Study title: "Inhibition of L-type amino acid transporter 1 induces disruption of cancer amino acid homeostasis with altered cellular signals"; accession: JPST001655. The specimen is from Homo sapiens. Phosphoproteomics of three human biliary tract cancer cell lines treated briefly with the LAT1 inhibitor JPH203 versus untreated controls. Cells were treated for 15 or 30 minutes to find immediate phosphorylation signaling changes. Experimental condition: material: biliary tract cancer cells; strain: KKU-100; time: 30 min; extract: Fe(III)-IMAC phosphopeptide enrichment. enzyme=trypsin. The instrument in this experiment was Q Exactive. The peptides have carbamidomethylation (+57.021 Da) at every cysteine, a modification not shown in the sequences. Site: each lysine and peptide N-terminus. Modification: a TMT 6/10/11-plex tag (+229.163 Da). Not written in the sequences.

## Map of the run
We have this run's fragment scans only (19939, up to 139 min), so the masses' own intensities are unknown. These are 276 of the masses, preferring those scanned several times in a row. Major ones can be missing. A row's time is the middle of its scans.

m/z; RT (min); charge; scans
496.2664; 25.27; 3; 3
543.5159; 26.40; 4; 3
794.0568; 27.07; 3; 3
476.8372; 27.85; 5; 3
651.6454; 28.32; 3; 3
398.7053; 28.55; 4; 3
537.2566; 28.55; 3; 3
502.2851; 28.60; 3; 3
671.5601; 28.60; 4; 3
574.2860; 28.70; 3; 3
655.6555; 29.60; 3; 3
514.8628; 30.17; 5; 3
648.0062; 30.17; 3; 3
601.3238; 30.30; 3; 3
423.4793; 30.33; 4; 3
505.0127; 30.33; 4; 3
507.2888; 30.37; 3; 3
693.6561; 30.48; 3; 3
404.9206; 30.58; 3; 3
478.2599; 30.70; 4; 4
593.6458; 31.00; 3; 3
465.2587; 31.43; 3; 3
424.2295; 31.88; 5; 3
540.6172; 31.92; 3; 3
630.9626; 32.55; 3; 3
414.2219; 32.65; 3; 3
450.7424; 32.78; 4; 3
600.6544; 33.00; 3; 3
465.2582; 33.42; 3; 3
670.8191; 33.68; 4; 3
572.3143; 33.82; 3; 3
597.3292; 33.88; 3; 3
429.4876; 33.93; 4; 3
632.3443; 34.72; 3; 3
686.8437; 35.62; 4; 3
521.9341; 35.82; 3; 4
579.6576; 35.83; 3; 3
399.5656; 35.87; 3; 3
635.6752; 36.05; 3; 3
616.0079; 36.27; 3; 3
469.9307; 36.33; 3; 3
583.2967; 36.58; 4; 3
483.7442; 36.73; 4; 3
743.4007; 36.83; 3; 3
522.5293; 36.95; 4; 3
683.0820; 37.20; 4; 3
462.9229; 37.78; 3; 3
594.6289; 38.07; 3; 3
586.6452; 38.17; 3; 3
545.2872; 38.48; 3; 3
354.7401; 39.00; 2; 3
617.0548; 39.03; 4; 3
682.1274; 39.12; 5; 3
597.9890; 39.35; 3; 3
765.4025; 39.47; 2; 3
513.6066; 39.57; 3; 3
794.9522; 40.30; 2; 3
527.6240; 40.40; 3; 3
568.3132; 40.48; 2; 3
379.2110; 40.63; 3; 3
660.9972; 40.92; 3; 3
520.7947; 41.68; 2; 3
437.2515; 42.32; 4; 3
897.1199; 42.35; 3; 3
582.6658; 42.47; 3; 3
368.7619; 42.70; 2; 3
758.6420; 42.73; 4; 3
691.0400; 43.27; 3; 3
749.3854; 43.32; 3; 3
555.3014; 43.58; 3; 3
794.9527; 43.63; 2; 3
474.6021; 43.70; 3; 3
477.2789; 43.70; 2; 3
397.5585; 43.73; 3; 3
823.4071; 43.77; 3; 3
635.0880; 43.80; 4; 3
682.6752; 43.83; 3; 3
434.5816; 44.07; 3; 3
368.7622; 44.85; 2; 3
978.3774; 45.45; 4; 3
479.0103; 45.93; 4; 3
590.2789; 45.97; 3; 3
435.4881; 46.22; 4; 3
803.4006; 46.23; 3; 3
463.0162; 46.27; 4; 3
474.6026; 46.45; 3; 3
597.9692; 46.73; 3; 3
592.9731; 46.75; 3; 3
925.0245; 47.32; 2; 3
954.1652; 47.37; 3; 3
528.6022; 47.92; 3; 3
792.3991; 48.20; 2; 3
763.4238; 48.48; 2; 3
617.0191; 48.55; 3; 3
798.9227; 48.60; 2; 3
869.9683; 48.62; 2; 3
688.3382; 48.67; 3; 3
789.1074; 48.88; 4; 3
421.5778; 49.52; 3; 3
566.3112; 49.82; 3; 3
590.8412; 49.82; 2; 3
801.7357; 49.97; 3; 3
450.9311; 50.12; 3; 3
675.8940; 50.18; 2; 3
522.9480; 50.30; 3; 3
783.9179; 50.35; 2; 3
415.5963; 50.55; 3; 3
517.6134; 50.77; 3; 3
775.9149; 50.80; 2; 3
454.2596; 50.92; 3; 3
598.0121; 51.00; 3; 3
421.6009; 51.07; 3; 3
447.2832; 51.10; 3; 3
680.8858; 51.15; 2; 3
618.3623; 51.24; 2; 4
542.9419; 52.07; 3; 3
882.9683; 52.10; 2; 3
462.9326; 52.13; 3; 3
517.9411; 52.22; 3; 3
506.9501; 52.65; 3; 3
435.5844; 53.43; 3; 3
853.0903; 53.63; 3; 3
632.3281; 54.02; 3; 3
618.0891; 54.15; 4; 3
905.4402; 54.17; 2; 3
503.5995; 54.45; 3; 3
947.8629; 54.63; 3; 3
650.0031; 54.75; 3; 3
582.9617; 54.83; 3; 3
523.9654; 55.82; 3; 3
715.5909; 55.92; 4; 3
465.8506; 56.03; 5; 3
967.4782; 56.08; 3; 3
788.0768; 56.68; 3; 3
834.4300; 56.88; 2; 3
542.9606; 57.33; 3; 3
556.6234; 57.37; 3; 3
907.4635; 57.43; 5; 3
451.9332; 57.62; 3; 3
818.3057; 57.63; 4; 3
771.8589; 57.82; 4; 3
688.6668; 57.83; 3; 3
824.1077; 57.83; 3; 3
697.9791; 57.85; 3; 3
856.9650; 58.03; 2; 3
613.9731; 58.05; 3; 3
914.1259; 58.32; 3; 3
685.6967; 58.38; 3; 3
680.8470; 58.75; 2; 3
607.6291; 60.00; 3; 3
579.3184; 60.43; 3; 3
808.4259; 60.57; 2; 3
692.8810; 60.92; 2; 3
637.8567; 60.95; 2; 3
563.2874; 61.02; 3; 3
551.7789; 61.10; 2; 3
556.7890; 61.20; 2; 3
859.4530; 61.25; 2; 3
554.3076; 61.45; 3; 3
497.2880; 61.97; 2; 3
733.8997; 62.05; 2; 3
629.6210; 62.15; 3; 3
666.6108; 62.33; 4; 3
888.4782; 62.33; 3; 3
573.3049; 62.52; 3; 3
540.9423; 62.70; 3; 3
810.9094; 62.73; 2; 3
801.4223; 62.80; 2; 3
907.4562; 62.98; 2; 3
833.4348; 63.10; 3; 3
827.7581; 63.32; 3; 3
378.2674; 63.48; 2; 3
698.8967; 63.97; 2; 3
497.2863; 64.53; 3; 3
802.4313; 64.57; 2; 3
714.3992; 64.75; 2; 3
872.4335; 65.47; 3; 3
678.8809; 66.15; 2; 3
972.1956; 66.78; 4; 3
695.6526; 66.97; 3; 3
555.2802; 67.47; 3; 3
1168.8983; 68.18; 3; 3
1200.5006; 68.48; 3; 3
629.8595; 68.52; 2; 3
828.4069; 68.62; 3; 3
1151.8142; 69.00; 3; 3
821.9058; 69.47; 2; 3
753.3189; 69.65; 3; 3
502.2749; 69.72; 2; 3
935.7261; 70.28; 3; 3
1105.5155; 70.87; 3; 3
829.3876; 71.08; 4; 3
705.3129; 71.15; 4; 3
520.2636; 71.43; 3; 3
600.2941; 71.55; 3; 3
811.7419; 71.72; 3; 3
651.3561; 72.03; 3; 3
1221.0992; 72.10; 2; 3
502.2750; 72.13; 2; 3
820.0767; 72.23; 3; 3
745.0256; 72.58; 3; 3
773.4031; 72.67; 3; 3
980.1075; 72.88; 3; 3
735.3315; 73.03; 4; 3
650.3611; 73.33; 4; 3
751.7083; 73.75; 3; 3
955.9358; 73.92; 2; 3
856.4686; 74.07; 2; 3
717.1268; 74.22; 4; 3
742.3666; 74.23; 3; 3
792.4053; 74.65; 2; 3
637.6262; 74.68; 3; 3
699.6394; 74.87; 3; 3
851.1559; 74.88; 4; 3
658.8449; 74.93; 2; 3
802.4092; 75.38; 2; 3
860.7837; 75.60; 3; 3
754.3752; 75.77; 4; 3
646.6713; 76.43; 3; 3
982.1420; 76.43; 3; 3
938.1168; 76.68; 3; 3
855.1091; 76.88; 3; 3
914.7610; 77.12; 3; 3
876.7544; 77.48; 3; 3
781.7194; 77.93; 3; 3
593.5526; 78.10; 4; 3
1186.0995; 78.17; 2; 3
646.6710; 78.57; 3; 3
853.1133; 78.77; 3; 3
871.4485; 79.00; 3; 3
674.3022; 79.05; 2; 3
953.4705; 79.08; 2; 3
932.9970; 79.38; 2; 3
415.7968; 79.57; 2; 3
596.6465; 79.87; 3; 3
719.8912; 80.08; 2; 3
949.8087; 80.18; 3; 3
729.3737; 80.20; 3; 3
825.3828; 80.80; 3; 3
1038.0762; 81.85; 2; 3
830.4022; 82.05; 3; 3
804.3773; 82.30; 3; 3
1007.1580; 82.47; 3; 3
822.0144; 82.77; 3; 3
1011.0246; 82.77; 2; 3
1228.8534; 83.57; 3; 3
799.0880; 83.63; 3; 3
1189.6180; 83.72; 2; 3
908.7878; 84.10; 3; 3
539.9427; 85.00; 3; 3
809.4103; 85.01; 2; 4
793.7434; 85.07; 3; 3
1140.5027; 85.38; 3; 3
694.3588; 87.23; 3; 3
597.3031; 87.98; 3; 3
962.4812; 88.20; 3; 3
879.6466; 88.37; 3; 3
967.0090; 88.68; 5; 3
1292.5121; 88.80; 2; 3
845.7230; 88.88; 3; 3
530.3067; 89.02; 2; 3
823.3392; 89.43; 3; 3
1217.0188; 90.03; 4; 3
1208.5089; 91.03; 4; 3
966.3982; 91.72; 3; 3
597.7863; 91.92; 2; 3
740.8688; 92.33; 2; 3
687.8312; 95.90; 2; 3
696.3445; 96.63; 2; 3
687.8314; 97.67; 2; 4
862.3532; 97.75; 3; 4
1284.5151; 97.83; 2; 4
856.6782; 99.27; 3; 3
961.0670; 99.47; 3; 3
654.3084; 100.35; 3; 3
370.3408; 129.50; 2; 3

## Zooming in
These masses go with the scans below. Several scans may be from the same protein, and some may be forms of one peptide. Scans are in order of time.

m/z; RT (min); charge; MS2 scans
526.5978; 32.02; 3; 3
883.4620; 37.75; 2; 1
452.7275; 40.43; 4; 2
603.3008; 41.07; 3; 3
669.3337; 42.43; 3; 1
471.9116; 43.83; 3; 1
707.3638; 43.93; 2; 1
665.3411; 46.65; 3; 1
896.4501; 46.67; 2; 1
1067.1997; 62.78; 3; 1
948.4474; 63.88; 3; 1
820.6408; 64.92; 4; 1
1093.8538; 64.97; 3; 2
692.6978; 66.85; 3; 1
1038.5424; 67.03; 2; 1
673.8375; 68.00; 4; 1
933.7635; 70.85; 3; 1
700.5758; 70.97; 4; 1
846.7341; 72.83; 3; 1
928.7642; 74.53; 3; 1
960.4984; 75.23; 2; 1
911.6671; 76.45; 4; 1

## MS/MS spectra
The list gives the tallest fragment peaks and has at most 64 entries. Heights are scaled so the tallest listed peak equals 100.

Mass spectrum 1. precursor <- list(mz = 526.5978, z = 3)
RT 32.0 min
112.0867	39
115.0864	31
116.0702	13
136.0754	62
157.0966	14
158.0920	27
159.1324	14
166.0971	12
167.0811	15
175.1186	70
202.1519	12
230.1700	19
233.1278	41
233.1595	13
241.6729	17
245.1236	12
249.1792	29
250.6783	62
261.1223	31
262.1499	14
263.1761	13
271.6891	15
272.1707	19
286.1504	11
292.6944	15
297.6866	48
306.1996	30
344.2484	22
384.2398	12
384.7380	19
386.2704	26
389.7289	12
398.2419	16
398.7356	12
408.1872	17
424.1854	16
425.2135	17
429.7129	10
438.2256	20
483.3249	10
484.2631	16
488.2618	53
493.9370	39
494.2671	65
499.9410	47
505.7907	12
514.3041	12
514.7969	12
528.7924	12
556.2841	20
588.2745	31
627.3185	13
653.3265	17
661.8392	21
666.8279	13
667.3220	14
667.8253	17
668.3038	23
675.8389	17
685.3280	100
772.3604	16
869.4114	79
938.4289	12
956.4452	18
Matched peaks:
175.12 y(1) +R
262.15 y(2) +S
425.21 y(3) +Y
588.27 y(4) +Y
685.33 y(5) +P
772.36 y(6) +S
869.41 y(7) +P
386.27 b(1) +R
271.69 b(2)++ +R
158.09 y(1)-NH3
245.12 y(2)-NH3
408.19 y(3)-NH3
667.32 y(5)-H2O
668.30 y(5)-NH3
938.43 y(8)-H3PO4
263.18 b(2)-NH3++
306.20 b(3)-H3PO4++
398.24 b(5)-H3PO4++
438.23 b(5)-H2O++
493.94 parent-H3PO4+++
233.13 int. PY-CO
261.12 int. PY
424.19 int. PYY
112.09 imm. R-NH3
136.08 imm. Y
230.17 tag ion
494.27 parent-H3PO4+++ isotope
Peptide: RRS[+79.9663]PSPYYSR (confident, 99%)

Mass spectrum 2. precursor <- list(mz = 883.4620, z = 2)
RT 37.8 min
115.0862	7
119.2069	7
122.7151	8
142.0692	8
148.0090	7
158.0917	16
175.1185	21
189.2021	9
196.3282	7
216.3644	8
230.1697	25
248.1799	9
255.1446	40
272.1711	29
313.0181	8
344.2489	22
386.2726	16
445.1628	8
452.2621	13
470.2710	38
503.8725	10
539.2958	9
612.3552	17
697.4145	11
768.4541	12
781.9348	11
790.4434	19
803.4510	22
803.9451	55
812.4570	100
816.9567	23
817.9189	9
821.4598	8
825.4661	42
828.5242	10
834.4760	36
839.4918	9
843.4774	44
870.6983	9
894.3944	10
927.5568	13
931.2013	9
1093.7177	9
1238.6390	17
Matched peaks:
175.12 y(1) +R
272.17 y(2) +P
470.27 y(4) +PT
386.27 b(1) +R
927.56 b(8)
158.09 y(1)-NH3
255.14 y(2)-NH3
452.26 y(4)-H2O
539.30 y(5)-H3PO4
697.41 b(5)-NH3
768.45 b(6)-NH3
839.49 b(7)-NH3
834.48 parent-H3PO4++
230.17 tag ion
Peptide: RAASVAAATTS[+79.9663]PTPR (fairly confident, 85%); else none of these (doubtful, 15%)

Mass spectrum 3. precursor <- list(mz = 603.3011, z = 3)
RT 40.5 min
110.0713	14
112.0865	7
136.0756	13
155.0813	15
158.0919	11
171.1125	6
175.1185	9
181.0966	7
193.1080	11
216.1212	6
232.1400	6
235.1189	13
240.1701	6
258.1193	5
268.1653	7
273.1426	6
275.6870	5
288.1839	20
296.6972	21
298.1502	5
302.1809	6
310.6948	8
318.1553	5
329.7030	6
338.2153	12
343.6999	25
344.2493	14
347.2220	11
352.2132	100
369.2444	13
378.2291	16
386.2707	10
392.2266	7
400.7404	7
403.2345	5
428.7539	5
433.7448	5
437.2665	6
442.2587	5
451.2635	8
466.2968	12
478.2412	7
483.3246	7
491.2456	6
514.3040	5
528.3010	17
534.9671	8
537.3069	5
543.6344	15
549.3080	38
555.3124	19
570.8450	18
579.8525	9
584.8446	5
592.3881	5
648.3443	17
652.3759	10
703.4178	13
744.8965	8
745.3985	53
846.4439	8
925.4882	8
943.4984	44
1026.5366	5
Matched peaks:
175.12 y(1) +R
232.14 y(2) +G
386.27 b(1) +R
483.32 b(2) +P
310.69 b(3)++ +H
158.09 y(1)-NH3
478.24 y(4)-CH4SO
648.34 y(6)-CH4SO
745.40 y(7)-CH4SO
846.44 y(8)-CH4SO
943.50 y(9)-CH4SO
466.30 b(2)-NH3
302.18 b(3)-NH3++
703.42 b(4)-H3PO4
352.21 b(4)-H3PO4++
400.74 b(5)-H3PO4++
451.26 b(6)-H3PO4++
491.25 b(6)-H2O++
528.30 b(8)-H3PO4++
584.84 b(9)-H3PO4++
592.39 a(3)
268.17 int. PGI
110.07 imm. H
112.09 imm. R-NH3
136.08 imm. Y
Peptide: RPHT[+79.9663]PTPGIYM[+15.9949]GR (confident, 99%)

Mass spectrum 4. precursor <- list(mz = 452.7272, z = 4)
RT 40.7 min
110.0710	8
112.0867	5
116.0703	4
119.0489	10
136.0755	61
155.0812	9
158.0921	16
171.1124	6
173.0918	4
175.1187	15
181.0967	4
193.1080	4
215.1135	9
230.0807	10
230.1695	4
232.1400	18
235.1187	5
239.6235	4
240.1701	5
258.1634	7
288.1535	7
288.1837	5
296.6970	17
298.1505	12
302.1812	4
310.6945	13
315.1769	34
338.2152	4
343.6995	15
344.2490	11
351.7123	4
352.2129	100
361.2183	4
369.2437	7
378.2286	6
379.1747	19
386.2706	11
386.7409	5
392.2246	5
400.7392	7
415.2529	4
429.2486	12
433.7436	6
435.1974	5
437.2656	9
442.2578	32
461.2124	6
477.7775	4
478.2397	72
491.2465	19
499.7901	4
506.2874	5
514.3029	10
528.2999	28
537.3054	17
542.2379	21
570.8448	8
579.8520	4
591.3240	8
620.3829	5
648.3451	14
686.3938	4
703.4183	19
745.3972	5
Same neutral mass as scan 3, at another charge and at about the same time. Shared peaks include that scan's b(1), b(3)++, y(1) and y(2).
Matched peaks:
175.12 y(1) +R
232.14 y(2) +G
379.17 y(3) +M[+15.9949]
542.24 y(4) +Y
386.27 b(1) +R
620.38 b(3) +PH
310.69 b(3)++
158.09 y(1)-NH3
215.11 y(2)-NH3
315.18 y(3)-CH4SO
478.24 y(4)-CH4SO
591.32 y(5)-CH4SO
648.35 y(6)-CH4SO
745.40 y(7)-CH4SO
302.18 b(3)-NH3++
703.42 b(4)-H3PO4
352.21 b(4)-H3PO4++
400.74 b(5)-H3PO4++
491.25 b(6)-H2O++
499.79 b(7)-H3PO4++
528.30 b(8)-H3PO4++
155.08 int. PG
171.11 int. GI
235.12 int. PH
110.07 imm. H
112.09 imm. R-NH3
136.08 imm. Y
230.17 tag ion
Peptide: RPHT[+79.9663]PTPGIYM[+15.9949]GR (fairly confident, 95%)

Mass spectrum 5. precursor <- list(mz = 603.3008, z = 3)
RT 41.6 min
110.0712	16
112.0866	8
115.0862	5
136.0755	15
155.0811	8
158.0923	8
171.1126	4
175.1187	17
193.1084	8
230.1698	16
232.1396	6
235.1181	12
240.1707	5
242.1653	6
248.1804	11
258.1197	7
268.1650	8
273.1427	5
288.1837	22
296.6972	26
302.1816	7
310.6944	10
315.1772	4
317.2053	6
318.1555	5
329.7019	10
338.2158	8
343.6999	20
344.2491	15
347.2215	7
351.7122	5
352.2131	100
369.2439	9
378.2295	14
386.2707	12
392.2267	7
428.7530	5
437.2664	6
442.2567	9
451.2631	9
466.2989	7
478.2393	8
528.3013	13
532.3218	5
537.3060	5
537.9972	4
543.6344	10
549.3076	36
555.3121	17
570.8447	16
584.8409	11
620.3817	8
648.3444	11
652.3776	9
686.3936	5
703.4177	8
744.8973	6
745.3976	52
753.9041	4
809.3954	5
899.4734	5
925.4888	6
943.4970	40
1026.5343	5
Same neutral mass as scan 4, at another charge. Shared peaks include scan 4's b(1), b(3), b(3)++, y(1) and y(2).
Matched peaks:
175.12 y(1) +R
232.14 y(2) +G
809.40 y(7)
386.27 b(1) +R
242.17 b(2)++ +P
620.38 b(3) +H
310.69 b(3)++
158.09 y(1)-NH3
315.18 y(3)-CH4SO
478.24 y(4)-CH4SO
648.34 y(6)-CH4SO
745.40 y(7)-CH4SO
943.50 y(9)-CH4SO
466.30 b(2)-NH3
302.18 b(3)-NH3++
703.42 b(4)-H3PO4
352.21 b(4)-H3PO4++
451.26 b(6)-H3PO4++
528.30 b(8)-H3PO4++
584.84 b(9)-H3PO4++
268.17 int. PGI
110.07 imm. H
112.09 imm. R-NH3
136.08 imm. Y
230.17 tag ion
Peptide: RPHT[+79.9663]PTPGIYM[+15.9949]GR (confident, 99%)

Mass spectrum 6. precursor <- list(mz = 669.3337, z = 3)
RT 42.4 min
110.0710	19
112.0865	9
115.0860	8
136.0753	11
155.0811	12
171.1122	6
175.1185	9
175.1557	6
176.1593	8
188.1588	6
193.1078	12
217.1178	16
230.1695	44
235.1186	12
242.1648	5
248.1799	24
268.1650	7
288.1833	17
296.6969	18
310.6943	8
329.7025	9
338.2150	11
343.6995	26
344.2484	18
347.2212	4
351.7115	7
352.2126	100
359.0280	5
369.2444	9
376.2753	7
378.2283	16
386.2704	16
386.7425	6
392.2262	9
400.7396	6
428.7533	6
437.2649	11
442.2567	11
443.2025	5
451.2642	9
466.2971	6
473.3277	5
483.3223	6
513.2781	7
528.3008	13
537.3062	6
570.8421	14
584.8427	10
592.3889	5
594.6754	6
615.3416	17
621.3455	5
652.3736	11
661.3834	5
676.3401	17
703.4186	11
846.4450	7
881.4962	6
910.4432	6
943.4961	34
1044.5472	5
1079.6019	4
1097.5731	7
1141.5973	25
Against scan 3, the neutral mass is about 198.10 Da heavier. Recurring here: scan 3's b(1), b(2) and b(3)++.
Matched peaks:
217.12 y(2) +PT
910.44 y(8)
386.27 b(1) +R
483.32 b(2) +P
242.16 b(2)++
310.69 b(3)++ +H
513.28 y(5)-CH4SO
676.34 y(6)-CH4SO
943.50 y(9)-CH4SO
1044.55 y(10)-CH4SO
1141.60 y(11)-CH4SO
466.30 b(2)-NH3
703.42 b(4)-H3PO4
352.21 b(4)-H3PO4++
400.74 b(5)-H3PO4++
451.26 b(6)-H3PO4++
528.30 b(8)-H3PO4++
584.84 b(9)-H3PO4++
846.45 b(13)-H3PO4++
592.39 a(3)
268.17 int. PGI
110.07 imm. H
112.09 imm. R-NH3
136.08 imm. Y
230.17 tag ion
Peptide: RPHT[+79.9663]PTPGIYM[+15.9949]GRPT (confident, 99%)

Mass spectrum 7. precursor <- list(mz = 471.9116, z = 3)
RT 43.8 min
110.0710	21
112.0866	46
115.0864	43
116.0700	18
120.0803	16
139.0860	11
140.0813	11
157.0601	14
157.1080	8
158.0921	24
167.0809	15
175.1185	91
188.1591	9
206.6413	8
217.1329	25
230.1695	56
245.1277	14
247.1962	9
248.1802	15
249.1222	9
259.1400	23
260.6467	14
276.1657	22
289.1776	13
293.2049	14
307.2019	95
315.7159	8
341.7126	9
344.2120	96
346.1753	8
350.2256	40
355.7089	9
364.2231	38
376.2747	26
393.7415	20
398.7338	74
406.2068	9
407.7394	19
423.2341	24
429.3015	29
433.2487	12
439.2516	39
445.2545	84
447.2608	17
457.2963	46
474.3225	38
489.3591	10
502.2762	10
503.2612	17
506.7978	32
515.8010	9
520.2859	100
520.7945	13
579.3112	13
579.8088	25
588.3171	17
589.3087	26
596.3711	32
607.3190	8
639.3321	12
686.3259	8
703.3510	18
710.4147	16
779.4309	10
Matched peaks:
175.12 y(1) +R
276.17 y(2) +T
423.23 y(3) +F
520.29 y(4) +P
260.65 y(4)++
344.21 b(1) +N
457.30 b(2) +I
307.20 b(3)++ +R
364.22 b(4)++ +N
157.11 y(1)-H2O
158.09 y(1)-NH3
259.14 y(2)-NH3
406.21 y(3)-NH3
502.28 y(4)-H2O
503.26 y(4)-NH3
589.31 y(5)-H3PO4
703.35 y(6)-H3PO4
596.37 b(3)-NH3
710.41 b(4)-NH3
355.71 b(4)-NH3++
398.73 b(5)-H3PO4++
447.26 b(6)-H3PO4++
520.79 b(7)-H3PO4++
429.30 a(2)
439.25 parent-H3PO4+++
217.13 int. PF-CO
245.13 int. PF
249.12 int. FT
346.18 int. PFT
112.09 imm. R-NH3
120.08 imm. F
230.17 tag ion
Peptide: NIRNS[+79.9663]PFTR (confident, 99%)

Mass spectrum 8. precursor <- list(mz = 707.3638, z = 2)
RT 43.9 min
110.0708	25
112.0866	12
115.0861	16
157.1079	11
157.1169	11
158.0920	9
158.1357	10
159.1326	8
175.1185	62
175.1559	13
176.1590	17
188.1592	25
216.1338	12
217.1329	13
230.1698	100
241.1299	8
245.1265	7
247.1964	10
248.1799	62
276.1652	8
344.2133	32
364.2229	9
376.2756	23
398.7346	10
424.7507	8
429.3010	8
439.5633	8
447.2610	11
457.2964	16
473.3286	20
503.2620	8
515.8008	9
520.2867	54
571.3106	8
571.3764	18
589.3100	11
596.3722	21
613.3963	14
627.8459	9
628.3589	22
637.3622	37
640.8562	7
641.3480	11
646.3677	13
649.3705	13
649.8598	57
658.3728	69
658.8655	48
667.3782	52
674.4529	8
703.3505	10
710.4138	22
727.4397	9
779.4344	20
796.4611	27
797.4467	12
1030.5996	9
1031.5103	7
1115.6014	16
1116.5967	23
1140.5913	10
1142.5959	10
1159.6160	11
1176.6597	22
The same neutral mass as scan 7, at another charge and at about the same time. Shared peaks include scan 7's b(1), b(2), b(4)++, y(1), y(2) and y(4).
Matched peaks:
175.12 y(1) +R
276.17 y(2) +T
520.29 y(4) +PF
344.21 b(1) +N
457.30 b(2) +I
613.40 b(3) +R
727.44 b(4) +N
364.22 b(4)++
157.11 y(1)-H2O
158.09 y(1)-NH3
503.26 y(4)-NH3
589.31 y(5)-H3PO4
703.35 y(6)-H3PO4
596.37 b(3)-NH3
710.41 b(4)-NH3
796.46 b(5)-H3PO4
398.73 b(5)-H3PO4++
447.26 b(6)-H3PO4++
429.30 a(2)
658.37 parent-H3PO4++
112.09 imm. R-NH3
230.17 tag ion
Peptide: NIRNS[+79.9663]PFTR (confident, 99%)

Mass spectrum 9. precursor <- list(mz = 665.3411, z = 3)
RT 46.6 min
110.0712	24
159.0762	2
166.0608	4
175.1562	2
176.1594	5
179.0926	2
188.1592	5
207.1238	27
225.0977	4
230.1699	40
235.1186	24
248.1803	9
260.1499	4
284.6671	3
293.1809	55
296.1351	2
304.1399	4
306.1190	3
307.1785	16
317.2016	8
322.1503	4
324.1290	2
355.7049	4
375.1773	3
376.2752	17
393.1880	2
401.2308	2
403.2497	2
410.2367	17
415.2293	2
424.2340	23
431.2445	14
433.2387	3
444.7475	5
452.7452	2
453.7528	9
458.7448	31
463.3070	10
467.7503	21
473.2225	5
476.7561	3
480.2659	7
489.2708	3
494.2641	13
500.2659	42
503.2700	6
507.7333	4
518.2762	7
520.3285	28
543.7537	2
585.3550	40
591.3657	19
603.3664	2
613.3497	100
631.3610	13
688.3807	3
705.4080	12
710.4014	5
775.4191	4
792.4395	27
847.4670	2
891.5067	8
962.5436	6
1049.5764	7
Matched peaks:
376.28 y(1) +K
463.31 y(2) +S
520.33 y(3) +G
591.37 y(4) +A
705.41 y(5) +N
792.44 y(6) +S
891.51 y(7) +V
962.54 y(8) +A
1049.58 y(9) +S
317.20 b(1) +S
431.24 b(2) +N
473.22 b(6)++
688.38 y(5)-NH3
775.42 y(6)-NH3
500.27 b(3)-H3PO4
613.35 b(4)-H3PO4
710.40 b(5)-H3PO4
847.47 b(6)-H3PO4
424.23 b(6)-H3PO4++
467.75 b(7)-H3PO4++
507.73 b(7)-H2O++
503.27 b(8)-H3PO4++
403.25 a(2)
159.08 int. SA
207.12 int. PH-CO
225.10 int. HS
235.12 int. PH
296.14 int. HSA
304.14 int. PHS-H2O
322.15 int. PHS
393.19 int. PHSA
110.07 imm. H
230.17 tag ion
Peptide: SNS[+79.9663]LPHSAVSNAGSK (confident, 98%)

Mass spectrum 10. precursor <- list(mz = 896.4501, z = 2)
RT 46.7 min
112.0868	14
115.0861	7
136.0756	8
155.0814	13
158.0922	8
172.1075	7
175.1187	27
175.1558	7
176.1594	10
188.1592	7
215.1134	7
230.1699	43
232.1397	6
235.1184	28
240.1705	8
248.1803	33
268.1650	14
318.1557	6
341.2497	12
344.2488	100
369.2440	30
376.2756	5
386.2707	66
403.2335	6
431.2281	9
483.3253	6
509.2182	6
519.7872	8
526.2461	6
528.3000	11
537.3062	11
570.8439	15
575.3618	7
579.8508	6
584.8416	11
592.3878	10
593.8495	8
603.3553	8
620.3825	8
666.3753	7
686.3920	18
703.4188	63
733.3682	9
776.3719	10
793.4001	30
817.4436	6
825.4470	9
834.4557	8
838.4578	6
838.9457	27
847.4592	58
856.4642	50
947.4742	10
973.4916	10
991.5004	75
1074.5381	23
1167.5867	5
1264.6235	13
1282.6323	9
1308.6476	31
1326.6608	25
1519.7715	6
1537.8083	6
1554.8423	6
Relative to scan 4, the neutral mass is about 15.99 Da lighter. Recurring here: that scan's b(1), b(3), y(1) and y(2). Shifted by that mass: scan 4's y(4) to 526.25.
Matched peaks:
175.12 y(1) +R
232.14 y(2) +G
526.25 y(4) +YM
793.40 y(7) +PGI
991.50 y(9) +PT
386.27 b(1) +R
483.33 b(2) +P
620.38 b(3) +H
158.09 y(1)-NH3
215.11 y(2)-NH3
509.22 y(4)-NH3
776.37 y(7)-NH3
973.49 y(9)-H2O
1074.54 y(10)-H3PO4
1308.65 y(12)-H3PO4
603.36 b(3)-NH3
703.42 b(4)-H3PO4
528.30 b(8)-H3PO4++
584.84 b(9)-H3PO4++
666.38 b(10)-H3PO4++
592.39 a(3)
847.46 parent-H3PO4++
155.08 int. PG
235.12 int. PH
268.17 int. PGI
431.23 int. PGIY
112.09 imm. R-NH3
136.08 imm. Y
230.17 tag ion
Peptide: RPHT[+79.9663]PTPGIYMGR (confident, 99%)

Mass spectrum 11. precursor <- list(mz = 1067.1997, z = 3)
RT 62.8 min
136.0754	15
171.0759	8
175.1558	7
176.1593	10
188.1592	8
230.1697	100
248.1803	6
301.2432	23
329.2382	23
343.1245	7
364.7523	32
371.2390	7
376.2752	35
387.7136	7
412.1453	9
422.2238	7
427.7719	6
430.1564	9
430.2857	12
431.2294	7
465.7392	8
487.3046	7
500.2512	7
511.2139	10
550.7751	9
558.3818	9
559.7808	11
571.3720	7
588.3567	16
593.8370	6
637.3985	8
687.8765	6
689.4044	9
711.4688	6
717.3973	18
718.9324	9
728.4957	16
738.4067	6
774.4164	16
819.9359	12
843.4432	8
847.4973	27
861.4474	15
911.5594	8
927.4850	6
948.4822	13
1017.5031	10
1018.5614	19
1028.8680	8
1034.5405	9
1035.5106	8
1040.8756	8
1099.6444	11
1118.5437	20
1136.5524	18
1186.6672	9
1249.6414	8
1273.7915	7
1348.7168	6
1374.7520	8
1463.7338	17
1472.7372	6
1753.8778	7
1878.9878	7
Matched peaks:
376.28 y(1) +K
728.50 y(4) +PVR
364.75 y(4)++
1472.74 y(12)
329.24 b(1) +V
430.29 b(2) +T
487.30 b(3) +G
588.36 b(4) +T
717.40 b(5) +E
774.42 b(6) +G
861.45 b(7) +S
948.48 b(8) +S
1035.51 b(9) +S
1136.55 b(10) +T
1249.64 b(11) +L
1348.72 b(12) +V
1463.73 b(13) +D
711.47 y(4)-NH3
427.77 y(6)-H3PO4++
911.56 y(7)-H3PO4
1099.64 y(9)-H3PO4
1186.67 y(10)-H3PO4
593.84 y(10)-H3PO4++
1374.75 y(12)-H3PO4
687.88 y(12)-H3PO4++
738.41 y(13)-H3PO4++
819.94 y(14)-H3PO4++
1753.88 y(15)-H3PO4
843.44 b(7)-H2O
1017.50 b(9)-H2O
1118.54 b(10)-H2O
301.24 a(1)
689.40 a(5)
1034.54 parent-H3PO4+++
136.08 imm. Y
230.17 tag ion
Peptide: VTGTEGSSSTLVDYTSTSSTGGS[+79.9663]PVRK (confident, 98%)

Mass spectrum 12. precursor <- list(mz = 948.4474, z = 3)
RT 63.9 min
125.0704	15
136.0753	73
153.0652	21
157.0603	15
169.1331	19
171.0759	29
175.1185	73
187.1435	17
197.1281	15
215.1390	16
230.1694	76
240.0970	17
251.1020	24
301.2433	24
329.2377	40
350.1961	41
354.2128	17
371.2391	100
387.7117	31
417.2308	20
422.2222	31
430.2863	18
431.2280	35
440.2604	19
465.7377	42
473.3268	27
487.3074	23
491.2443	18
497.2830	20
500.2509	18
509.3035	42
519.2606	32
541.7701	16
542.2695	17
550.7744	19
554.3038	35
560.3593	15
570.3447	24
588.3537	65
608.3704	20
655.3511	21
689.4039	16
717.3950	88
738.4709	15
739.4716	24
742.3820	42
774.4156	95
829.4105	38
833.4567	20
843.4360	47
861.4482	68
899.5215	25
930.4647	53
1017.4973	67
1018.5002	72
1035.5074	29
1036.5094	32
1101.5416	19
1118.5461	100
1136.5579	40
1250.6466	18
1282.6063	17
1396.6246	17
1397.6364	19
Matched peaks:
175.12 y(1) +R
371.24 y(3) +PV
329.24 b(1) +V
430.29 b(2) +T
487.31 b(3) +G
588.35 b(4) +T
717.40 b(5) +E
774.42 b(6) +G
861.45 b(7) +S
1035.51 b(9) +SS
1136.56 b(10) +T
354.21 y(3)-NH3
440.26 y(4)-H3PO4
497.28 y(5)-H3PO4
554.30 y(6)-H3PO4
655.35 y(7)-H3PO4
742.38 y(8)-H3PO4
829.41 y(9)-H3PO4
465.74 y(10)-H3PO4++
1396.62 y(14)-H3PO4
570.34 b(4)-H2O
843.44 b(7)-H2O
930.46 b(8)-H2O
1017.50 b(9)-H2O
1118.55 b(10)-H2O
301.24 a(1)
560.36 a(4)
689.40 a(5)
833.46 a(7)
169.13 int. PV-CO
187.14 int. TL-CO
197.13 int. PV
215.14 int. TL
136.08 imm. Y
230.17 tag ion
1018.50 b(9)-H2O isotope
1036.51 b(9) isotope
1397.64 y(14)-H3PO4 isotope
Peptide: VTGTEGSSSTLVDYTSTSSTGGS[+79.9663]PVR via the M+1 peak (confident, 99%)

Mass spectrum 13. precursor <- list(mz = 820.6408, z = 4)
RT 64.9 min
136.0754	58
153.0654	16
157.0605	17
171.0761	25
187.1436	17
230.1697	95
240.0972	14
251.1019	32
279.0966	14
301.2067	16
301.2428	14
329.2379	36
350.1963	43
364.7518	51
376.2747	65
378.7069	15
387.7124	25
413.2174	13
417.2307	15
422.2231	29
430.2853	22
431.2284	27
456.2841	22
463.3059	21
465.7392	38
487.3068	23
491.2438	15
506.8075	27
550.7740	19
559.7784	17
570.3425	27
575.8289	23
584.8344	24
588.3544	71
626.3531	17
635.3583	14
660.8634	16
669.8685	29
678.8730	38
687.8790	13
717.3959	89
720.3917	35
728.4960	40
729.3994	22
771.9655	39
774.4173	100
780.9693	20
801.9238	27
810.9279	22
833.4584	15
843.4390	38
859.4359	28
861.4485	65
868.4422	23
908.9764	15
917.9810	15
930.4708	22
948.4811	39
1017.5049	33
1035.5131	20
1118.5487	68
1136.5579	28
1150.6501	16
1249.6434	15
Matched peaks:
376.27 y(1) +K
728.50 y(4) +PVR
364.75 y(4)++
329.24 b(1) +V
430.29 b(2) +T
487.31 b(3) +G
588.35 b(4) +T
717.40 b(5) +E
774.42 b(6) +G
861.45 b(7) +S
948.48 b(8) +S
1035.51 b(9) +S
1136.56 b(10) +T
1249.64 b(11) +L
456.28 y(7)-H3PO4++
506.81 y(8)-H3PO4++
687.88 y(12)-H3PO4++
570.34 b(4)-H2O
843.44 b(7)-H2O
930.47 b(8)-H2O
1017.50 b(9)-H2O
1118.55 b(10)-H2O
301.24 a(1)
833.46 a(7)
136.08 imm. Y
230.17 tag ion
Peptide: VTGTEGSSSTLVDY[+79.9663]TSTSSTGGS[+79.9663]PVRK (doubtful, 35%); else VTGTEGSSSTLVDYT[+79.9663]STSSTGGS[+79.9663]PVRK (doubtful, 35%); else VTGTEGSSSTLVDYTSTS[+79.9663]STGGS[+79.9663]PVRK (doubtful, 5%); else VTGTEGSSSTLVDYTSTSS[+79.9663]TGGS[+79.9663]PVRK (doubtful, 5%); else none of these (doubtful, 20%)
The peaks do not settle the modification site.

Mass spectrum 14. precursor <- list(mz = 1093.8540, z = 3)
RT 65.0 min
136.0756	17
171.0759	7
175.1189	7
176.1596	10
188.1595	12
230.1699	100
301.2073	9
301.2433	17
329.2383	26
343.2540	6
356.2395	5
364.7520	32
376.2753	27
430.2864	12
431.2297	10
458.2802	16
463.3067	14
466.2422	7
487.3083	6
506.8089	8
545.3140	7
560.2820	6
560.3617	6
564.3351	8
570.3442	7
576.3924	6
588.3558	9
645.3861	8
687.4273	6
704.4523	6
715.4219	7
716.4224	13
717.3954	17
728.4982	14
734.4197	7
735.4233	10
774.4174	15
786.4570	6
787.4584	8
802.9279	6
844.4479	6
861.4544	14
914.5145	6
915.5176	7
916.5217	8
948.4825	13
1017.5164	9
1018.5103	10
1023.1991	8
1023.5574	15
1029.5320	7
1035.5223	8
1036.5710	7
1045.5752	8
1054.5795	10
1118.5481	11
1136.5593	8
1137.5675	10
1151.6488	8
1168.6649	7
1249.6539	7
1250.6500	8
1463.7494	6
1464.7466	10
Matched peaks:
376.28 y(1) +K
728.50 y(4) +PVR
364.75 y(4)++
329.24 b(1) +V
430.29 b(2) +T
487.31 b(3) +G
588.36 b(4) +T
717.40 b(5) +E
774.42 b(6) +G
861.45 b(7) +S
948.48 b(8) +S
1035.52 b(9) +S
1136.56 b(10) +T
1249.65 b(11) +L
1463.75 b(13) +VD
356.24 y(4)-NH3++
506.81 y(8)-H3PO4++
570.34 b(4)-H2O
1017.52 b(9)-H2O
1118.55 b(10)-H2O
301.24 a(1)
560.36 a(4)
136.08 imm. Y
230.17 tag ion
1137.57 b(10) isotope
1250.65 b(11) isotope
1464.75 b(13) isotope
Peptide: VTGTEGSSSTLVDYTSTSS[+79.9663]TGGS[+79.9663]PVRK (doubtful, 20%); else VTGTEGSSSTLVDYTS[+79.9663]TSSTGGS[+79.9663]PVRK (doubtful, 20%); else VTGTEGSSSTLVDYTSTS[+79.9663]STGGS[+79.9663]PVRK (doubtful, 15%); else VTGTEGSSSTLVDYTST[+79.9663]SSTGGS[+79.9663]PVRK (doubtful, 15%); else none of these (doubtful, 30%)
The peaks do not settle the modification site.

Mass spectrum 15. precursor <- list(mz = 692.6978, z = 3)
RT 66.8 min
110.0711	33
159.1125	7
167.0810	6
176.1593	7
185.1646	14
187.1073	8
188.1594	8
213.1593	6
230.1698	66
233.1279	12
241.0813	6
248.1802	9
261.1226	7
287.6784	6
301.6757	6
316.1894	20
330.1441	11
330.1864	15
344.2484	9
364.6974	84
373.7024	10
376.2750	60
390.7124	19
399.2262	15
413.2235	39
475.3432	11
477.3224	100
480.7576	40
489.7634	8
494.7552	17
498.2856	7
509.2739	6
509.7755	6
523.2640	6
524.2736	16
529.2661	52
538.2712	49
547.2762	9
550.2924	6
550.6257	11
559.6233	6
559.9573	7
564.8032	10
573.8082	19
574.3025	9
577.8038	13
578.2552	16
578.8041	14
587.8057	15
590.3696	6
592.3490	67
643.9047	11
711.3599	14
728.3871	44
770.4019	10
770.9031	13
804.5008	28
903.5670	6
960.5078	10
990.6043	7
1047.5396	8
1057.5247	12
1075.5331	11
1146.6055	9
Matched peaks:
376.28 y(1) +K
477.32 y(2) +T
592.35 y(3) +D
804.50 y(5) +LV
903.57 y(6) +V
990.60 y(7) +S
301.68 b(3)++ +RES
330.19 b(4)++ +G
498.29 b(2)-NH3
728.39 b(5)-H3PO4
364.70 b(5)-H3PO4++
413.22 b(6)-H3PO4++
494.76 b(7)-H3PO4++
1075.53 b(8)-H3PO4
538.27 b(8)-H3PO4++
578.26 b(8)-H2O++
587.81 b(9)-H3PO4++
159.11 int. SV-CO
185.16 int. VL-CO
187.11 int. SV
213.16 int. VL
233.13 int. PY-CO
261.12 int. PY
230.17 tag ion
Peptide: RESGS[+79.9663]PYSVLVDTK (confident, 99%)

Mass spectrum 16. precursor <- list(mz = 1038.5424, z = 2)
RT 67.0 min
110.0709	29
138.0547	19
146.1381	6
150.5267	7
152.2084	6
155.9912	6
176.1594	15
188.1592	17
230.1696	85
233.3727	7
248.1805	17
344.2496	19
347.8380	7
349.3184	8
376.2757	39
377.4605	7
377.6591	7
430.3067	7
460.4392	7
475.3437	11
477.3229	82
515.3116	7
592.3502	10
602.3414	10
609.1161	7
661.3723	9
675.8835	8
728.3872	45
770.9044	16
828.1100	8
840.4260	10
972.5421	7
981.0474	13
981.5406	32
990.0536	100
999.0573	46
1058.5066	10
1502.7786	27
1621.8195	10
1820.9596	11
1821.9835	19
The same neutral mass as scan 15, in a different charge state and at about the same time. Shared peaks include scan 15's y(1), y(2) and y(3).
Matched peaks:
376.28 y(1) +K
477.32 y(2) +T
592.35 y(3) +D
515.31 b(2) +RE
602.34 b(3) +S
728.39 b(5)-H3PO4
230.17 tag ion
Peptide: RESGS[+79.9663]PYSVLVDTK (leaning, 75%); else RESGSPYS[+79.9663]VLVDTK (doubtful, 10%); else none of these (doubtful, 15%)
The peaks do not settle the modification site.

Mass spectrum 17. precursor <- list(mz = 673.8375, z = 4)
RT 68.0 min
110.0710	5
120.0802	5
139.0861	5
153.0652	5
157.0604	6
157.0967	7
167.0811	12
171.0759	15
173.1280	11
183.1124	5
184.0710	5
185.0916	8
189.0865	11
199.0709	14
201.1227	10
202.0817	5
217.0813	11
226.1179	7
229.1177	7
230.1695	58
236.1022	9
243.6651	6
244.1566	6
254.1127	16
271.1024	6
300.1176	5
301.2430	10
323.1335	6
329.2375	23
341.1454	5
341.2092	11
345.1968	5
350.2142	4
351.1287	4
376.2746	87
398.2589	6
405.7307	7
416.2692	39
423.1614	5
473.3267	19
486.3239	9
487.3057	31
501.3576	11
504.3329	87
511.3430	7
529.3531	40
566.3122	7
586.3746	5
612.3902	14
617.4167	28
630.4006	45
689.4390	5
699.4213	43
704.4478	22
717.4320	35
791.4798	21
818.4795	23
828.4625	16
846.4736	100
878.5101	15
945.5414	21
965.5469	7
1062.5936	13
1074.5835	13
Matched peaks:
376.27 y(1) +K
504.33 y(2) +Q
617.42 y(3) +L
704.45 y(4) +S
791.48 y(5) +S
878.51 y(6) +S
965.55 y(7) +S
1062.59 y(8) +P
329.24 b(1) +V
416.27 b(2) +S
529.35 b(3) +I
630.40 b(4) +T
717.43 b(5) +S
846.47 b(6) +E
945.54 b(7) +V
1074.58 b(8) +E
486.32 y(2)-H2O
487.31 y(2)-NH3
244.16 y(2)-NH3++
566.31 y(9)-H3PO4++
398.26 b(2)-H2O
511.34 b(3)-H2O
612.39 b(4)-H2O
699.42 b(5)-H2O
828.46 b(6)-H2O
301.24 a(1)
501.36 a(3)
689.44 a(5)
818.48 a(6)
157.10 int. PS-CO
167.08 int. PS-H2O
171.08 int. TS-H2O
173.13 int. SI-CO
183.11 int. SI-H2O
184.07 int. SN-H2O
185.09 int. PS
189.09 int. TS
199.07 int. SE-H2O
201.12 int. SI
202.08 int. SN
217.08 int. SE
229.12 int. EV
230.17 tag ion
Peptide: VSITSEVESTSNS[+79.9663]PSSSSLQK (fairly confident, 85%); else VSITSEVESTS[+79.9663]NSPSSSSLQK (doubtful, 5%)
The peaks do not settle the modification site.

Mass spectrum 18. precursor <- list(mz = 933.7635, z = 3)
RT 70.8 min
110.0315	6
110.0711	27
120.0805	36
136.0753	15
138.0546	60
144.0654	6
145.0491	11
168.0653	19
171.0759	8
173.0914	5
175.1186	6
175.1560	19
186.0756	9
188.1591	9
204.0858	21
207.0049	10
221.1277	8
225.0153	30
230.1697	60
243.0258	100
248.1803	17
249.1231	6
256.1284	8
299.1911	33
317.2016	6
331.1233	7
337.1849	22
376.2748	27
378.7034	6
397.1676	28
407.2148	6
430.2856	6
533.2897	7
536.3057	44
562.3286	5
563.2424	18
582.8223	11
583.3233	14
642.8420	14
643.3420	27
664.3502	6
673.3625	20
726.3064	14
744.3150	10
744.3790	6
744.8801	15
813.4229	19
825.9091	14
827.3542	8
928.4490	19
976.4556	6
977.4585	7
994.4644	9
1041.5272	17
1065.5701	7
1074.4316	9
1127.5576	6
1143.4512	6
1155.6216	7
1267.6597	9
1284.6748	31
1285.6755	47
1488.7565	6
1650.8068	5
Matched peaks:
376.27 y(1) +K
536.31 y(2) +C
673.36 y(3) +H
337.18 y(3)++
397.17 b(1) +S[+79.9663]
744.32 b(4) +PSY
1074.43 b(7) +TND
813.42 y(5)-CH4SO
928.45 y(6)-CH4SO
1041.53 y(7)-CH4SO
563.24 b(3)-H2O
726.31 b(4)-H2O
827.35 b(5)-H2O
976.46 b(7)-H3PO4
1143.45 b(8)-H2O
331.12 int. TND
110.07 imm. H
120.08 imm. F
136.08 imm. Y
230.17 tag ion
977.46 b(7)-H3PO4 isotope
Peptide: S[+79.9663]PSYTNDSTATFIIDGM[+15.9949]HCK (fairly confident, 90%)

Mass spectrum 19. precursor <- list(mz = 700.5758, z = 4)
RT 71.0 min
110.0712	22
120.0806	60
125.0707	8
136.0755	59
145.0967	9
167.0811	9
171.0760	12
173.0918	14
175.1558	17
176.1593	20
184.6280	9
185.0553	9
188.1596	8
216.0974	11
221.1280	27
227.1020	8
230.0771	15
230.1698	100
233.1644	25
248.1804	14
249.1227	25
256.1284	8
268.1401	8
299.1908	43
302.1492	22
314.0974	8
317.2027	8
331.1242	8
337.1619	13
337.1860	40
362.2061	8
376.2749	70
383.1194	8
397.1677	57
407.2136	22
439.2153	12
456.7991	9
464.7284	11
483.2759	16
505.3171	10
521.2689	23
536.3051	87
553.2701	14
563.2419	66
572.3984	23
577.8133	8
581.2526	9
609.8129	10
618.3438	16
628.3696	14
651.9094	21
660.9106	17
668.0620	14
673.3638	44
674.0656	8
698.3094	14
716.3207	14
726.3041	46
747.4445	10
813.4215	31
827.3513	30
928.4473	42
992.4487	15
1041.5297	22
Same neutral mass as scan 18, at another charge and at about the same time. The peaks in common include scan 18's b(1), y(1), y(2), y(3) and y(3)++.
Matched peaks:
376.27 y(1) +K
536.31 y(2) +C
673.36 y(3) +H
337.19 y(3)++
439.22 y(5)++ +GM[+15.9949]
992.45 y(6) +D
553.27 y(7)++ +I
609.81 y(8)++ +I
397.17 b(1) +S[+79.9663]
581.25 b(3) +PS
813.42 y(5)-CH4SO
407.21 y(5)-CH4SO++
928.45 y(6)-CH4SO
1041.53 y(7)-CH4SO
521.27 y(7)-CH4SO++
577.81 y(8)-CH4SO++
483.28 b(3)-H3PO4
563.24 b(3)-H2O
726.30 b(4)-H2O
827.35 b(5)-H2O
145.10 int. TA-CO
173.09 int. TA
216.10 int. TN
221.13 int. TF-CO
230.08 int. ND
249.12 int. TF
331.12 int. TND
362.21 int. TFI
110.07 imm. H
120.08 imm. F
136.08 imm. Y
230.17 tag ion
Peptide: S[+79.9663]PSYTNDSTATFIIDGM[+15.9949]HCK (fairly confident, 90%)

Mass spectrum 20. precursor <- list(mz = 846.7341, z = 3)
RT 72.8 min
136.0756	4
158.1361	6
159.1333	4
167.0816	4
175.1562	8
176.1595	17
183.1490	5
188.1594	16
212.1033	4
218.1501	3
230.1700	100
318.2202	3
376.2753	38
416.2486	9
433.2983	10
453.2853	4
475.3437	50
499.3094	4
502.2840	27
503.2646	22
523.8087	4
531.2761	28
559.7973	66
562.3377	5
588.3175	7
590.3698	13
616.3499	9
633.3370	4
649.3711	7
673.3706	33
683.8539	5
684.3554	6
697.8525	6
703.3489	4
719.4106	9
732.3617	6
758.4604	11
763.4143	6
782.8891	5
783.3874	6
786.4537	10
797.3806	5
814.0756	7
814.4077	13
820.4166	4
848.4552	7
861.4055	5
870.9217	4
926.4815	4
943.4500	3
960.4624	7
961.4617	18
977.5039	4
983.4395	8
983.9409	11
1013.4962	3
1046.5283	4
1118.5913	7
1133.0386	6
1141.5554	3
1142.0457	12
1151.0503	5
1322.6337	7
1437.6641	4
Matched peaks:
376.28 y(1) +K
475.34 y(2) +V
590.37 y(3) +D
719.41 y(4) +E
848.46 y(5) +E
977.50 y(6) +E
416.25 b(1) +W
531.28 b(2) +D
502.28 b(4)++ +KD
1118.59 b(5) +D
559.80 b(5)++
633.34 b(6)++ +F
697.85 b(7)++ +E
960.46 y(6)-NH3
1046.53 y(7)-H3PO4
1322.63 y(9)-H3PO4
1437.66 y(10)-H3PO4
732.36 b(8)-H3PO4++
861.41 b(10)-H3PO4++
983.44 b(12)-H3PO4++
814.08 parent-H3PO4+++
588.32 int. DKD
703.35 int. DKDD
230.17 tag ion
814.41 parent-H3PO4+++ isotope
983.94 b(12)-H3PO4++ isotope
Peptide: WDKDDFES[+79.9663]EEEDVK (confident, 99%)

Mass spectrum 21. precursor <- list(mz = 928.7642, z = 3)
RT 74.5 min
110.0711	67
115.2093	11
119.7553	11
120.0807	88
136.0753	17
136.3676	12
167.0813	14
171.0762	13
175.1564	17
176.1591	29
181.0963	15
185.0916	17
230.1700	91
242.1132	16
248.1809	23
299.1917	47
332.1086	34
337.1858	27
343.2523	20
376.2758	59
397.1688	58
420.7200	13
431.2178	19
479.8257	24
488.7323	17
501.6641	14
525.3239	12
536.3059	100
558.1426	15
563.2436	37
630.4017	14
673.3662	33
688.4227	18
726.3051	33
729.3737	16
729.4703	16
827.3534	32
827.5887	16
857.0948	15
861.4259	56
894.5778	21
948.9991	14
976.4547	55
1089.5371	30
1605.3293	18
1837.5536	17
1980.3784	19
Matched peaks:
376.28 y(1) +K
536.31 y(2) +C
673.37 y(3) +H
337.19 y(3)++
861.43 y(5) +GM
431.22 y(5)++
976.45 y(6) +D
488.73 y(6)++
1089.54 y(7) +I
397.17 b(1) +S[+79.9663]
563.24 b(3)-H2O
726.31 b(4)-H2O
827.35 b(5)-H2O
167.08 int. PS-H2O
185.09 int. PS
110.07 imm. H
120.08 imm. F
136.08 imm. Y
230.17 tag ion
Peptide: S[+79.9663]PSYTNDSTATFIIDGMHCK via the M+1 peak (leaning, 80%); else S[+79.9663]PSYTN[+0.9840]DSTATFIIDGMHCK (doubtful, 10%)
The 1 Da shift has two readings: isotope or deamidation.

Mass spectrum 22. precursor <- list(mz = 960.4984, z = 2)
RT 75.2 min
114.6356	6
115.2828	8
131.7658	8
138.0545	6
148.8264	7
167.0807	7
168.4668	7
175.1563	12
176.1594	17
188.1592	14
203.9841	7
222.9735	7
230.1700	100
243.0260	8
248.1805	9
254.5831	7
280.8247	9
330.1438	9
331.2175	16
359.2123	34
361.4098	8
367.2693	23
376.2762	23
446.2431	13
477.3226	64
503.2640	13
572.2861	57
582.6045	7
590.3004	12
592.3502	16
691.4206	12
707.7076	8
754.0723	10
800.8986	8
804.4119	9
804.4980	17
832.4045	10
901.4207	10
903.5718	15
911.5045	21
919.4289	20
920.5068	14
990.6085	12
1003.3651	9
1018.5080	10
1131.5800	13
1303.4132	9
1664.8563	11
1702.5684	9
Relative to scan 15, this peptide measures about 156.09 Da lighter. The peaks in common include that scan's y(1), y(2), y(3), y(5), y(6) and y(7).
Matched peaks:
376.28 y(1) +K
477.32 y(2) +T
592.35 y(3) +D
691.42 y(4) +V
804.50 y(5) +L
903.57 y(6) +V
990.61 y(7) +S
359.21 b(1) +E
446.24 b(2) +S
503.26 b(3) +G
572.29 b(4)-H3PO4
832.40 b(6)-H3PO4
919.43 b(7)-H3PO4
1018.51 b(8)-H3PO4
1131.58 b(9)-H3PO4
331.22 a(1)
911.50 parent-H3PO4++
230.17 tag ion
Peptide: ESGS[+79.9663]PYSVLVDTK (leaning, 70%); else ESGSPYS[+79.9663]VLVDTK (doubtful, 20%)
The peaks do not settle the modification site.

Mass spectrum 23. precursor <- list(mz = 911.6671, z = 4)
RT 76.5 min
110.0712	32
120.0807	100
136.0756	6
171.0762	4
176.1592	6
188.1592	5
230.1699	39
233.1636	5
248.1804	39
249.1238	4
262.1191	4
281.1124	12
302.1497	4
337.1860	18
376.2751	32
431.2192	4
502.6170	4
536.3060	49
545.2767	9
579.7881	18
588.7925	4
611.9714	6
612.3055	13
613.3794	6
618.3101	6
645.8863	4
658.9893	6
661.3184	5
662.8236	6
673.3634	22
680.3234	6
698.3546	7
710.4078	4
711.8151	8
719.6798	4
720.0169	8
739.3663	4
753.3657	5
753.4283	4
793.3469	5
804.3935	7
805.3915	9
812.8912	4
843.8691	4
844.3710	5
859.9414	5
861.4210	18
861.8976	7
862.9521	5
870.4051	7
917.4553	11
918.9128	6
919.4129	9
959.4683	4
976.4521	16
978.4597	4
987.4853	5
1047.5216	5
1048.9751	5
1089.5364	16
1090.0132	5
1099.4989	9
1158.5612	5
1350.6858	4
Matched peaks:
376.28 y(1) +K
536.31 y(2) +C
673.36 y(3) +H
337.19 y(3)++
861.42 y(5) +GM
431.22 y(5)++
976.45 y(6) +D
805.39 b(6)
1089.54 b(8) +QR
545.28 b(8)++
1158.56 b(9)-H3PO4
579.79 b(9)-H3PO4++
711.82 b(11)-H2O++
753.37 b(12)-H3PO4++
793.35 b(12)-H2O++
843.87 b(13)-H2O++
249.12 int. TF
110.07 imm. H
120.08 imm. F
136.08 imm. Y
230.17 tag ion
844.37 b(13)-H2O++ isotope
Peptide: SSEGSQQRS[+79.9663]PSYTNDSTATFIIDGMHCK via the M+1 peak (tentative, 40%); else SSEGSQQRSPSYTN[+0.9840]DS[+79.9663]TATFIIDGMHCK (doubtful, 30%); else SSEGSQQRSPSYTNDS[+79.9663]TATFIIDGMHCK via the M+1 peak (doubtful, 5%); else none of these (doubtful, 25%)

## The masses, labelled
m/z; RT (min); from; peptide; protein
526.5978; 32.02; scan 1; RRS[+79.9663]PSPYYSR; TRA2B (or a close relative)
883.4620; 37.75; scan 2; RAASVAAATTS[+79.9663]PTPR; ZNF652
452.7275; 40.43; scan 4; RPHT[+79.9663]PTPGIYM[+15.9949]GR; TRA2B
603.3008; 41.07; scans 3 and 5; RPHT[+79.9663]PTPGIYM[+15.9949]GR; TRA2B
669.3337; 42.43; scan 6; RPHT[+79.9663]PTPGIYM[+15.9949]GRPT; TRA2B
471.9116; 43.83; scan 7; NIRNS[+79.9663]PFTR; RBBP6
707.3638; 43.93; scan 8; NIRNS[+79.9663]PFTR; RBBP6
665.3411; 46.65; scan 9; SNS[+79.9663]LPHSAVSNAGSK; WDR20
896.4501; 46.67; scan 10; RPHT[+79.9663]PTPGIYMGR; TRA2B
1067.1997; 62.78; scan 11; VTGTEGSSSTLVDYTSTSSTGGS[+79.9663]PVRK; RBBP6
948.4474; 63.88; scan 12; VTGTEGSSSTLVDYTSTSSTGGS[+79.9663]PVR via the M+1 peak; RBBP6
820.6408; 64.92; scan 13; VTGTEGSSSTLVDY[+79.9663]TSTSSTGGS[+79.9663]PVRK (site uncertain); RBBP6
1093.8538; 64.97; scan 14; VTGTEGSSSTLVDYTSTSS[+79.9663]TGGS[+79.9663]PVRK (only a guess); RBBP6, if the peptide is right
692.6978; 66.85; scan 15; RESGS[+79.9663]PYSVLVDTK; ZNF652
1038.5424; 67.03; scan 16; RESGS[+79.9663]PYSVLVDTK (site uncertain); ZNF652
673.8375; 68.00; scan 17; VSITSEVESTSNS[+79.9663]PSSSSLQK (site uncertain); ATP7A
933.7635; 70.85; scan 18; S[+79.9663]PSYTNDSTATFIIDGM[+15.9949]HCK; ATP7A
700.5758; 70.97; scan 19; S[+79.9663]PSYTNDSTATFIIDGM[+15.9949]HCK; ATP7A
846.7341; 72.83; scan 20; WDKDDFES[+79.9663]EEEDVK; RBBP6
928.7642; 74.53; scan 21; S[+79.9663]PSYTNDSTATFIIDGMHCK via the M+1 peak (uncertain); ATP7A
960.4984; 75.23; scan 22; ESGS[+79.9663]PYSVLVDTK (site uncertain); ZNF652
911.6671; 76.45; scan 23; SSEGSQQRS[+79.9663]PSYTNDSTATFIIDGMHCK via the M+1 peak (only a guess); ATP7A, if the peptide is right

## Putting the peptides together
- Scans 1, 3, 4, 5, 6 and 10: 3 peptides of Transformer-2 protein homolog beta (TRA2B, P62995). These scans cover residues 198-212 and 262-271 of its 288 residues. 1 of the peptides could also come from a close relative.
- Scans 2, 15, 16 and 22: 3 peptides of Zinc finger protein 652 (ZNF652, Q9Y2D9). These scans cover residues 53-66 and 194-208 of its 606 residues.
- Scans 7, 8, 11, 12, 13 and 20: 4 peptides of E3 ubiquitin-protein ligase RBBP6 (RBBP6, Q7Z6E9). These scans cover residues 869-877, 1255-1281 and 1321-1334 of its 1792 residues. Scan 14 may belong here too.
- Scans 17, 18, 19 and 21: 2 peptides of Copper-transporting ATPase 1 (ATP7A, Q04656). These scans cover residues 270-289 and 345-365 of its 1500 residues. Scan 23 may belong here too.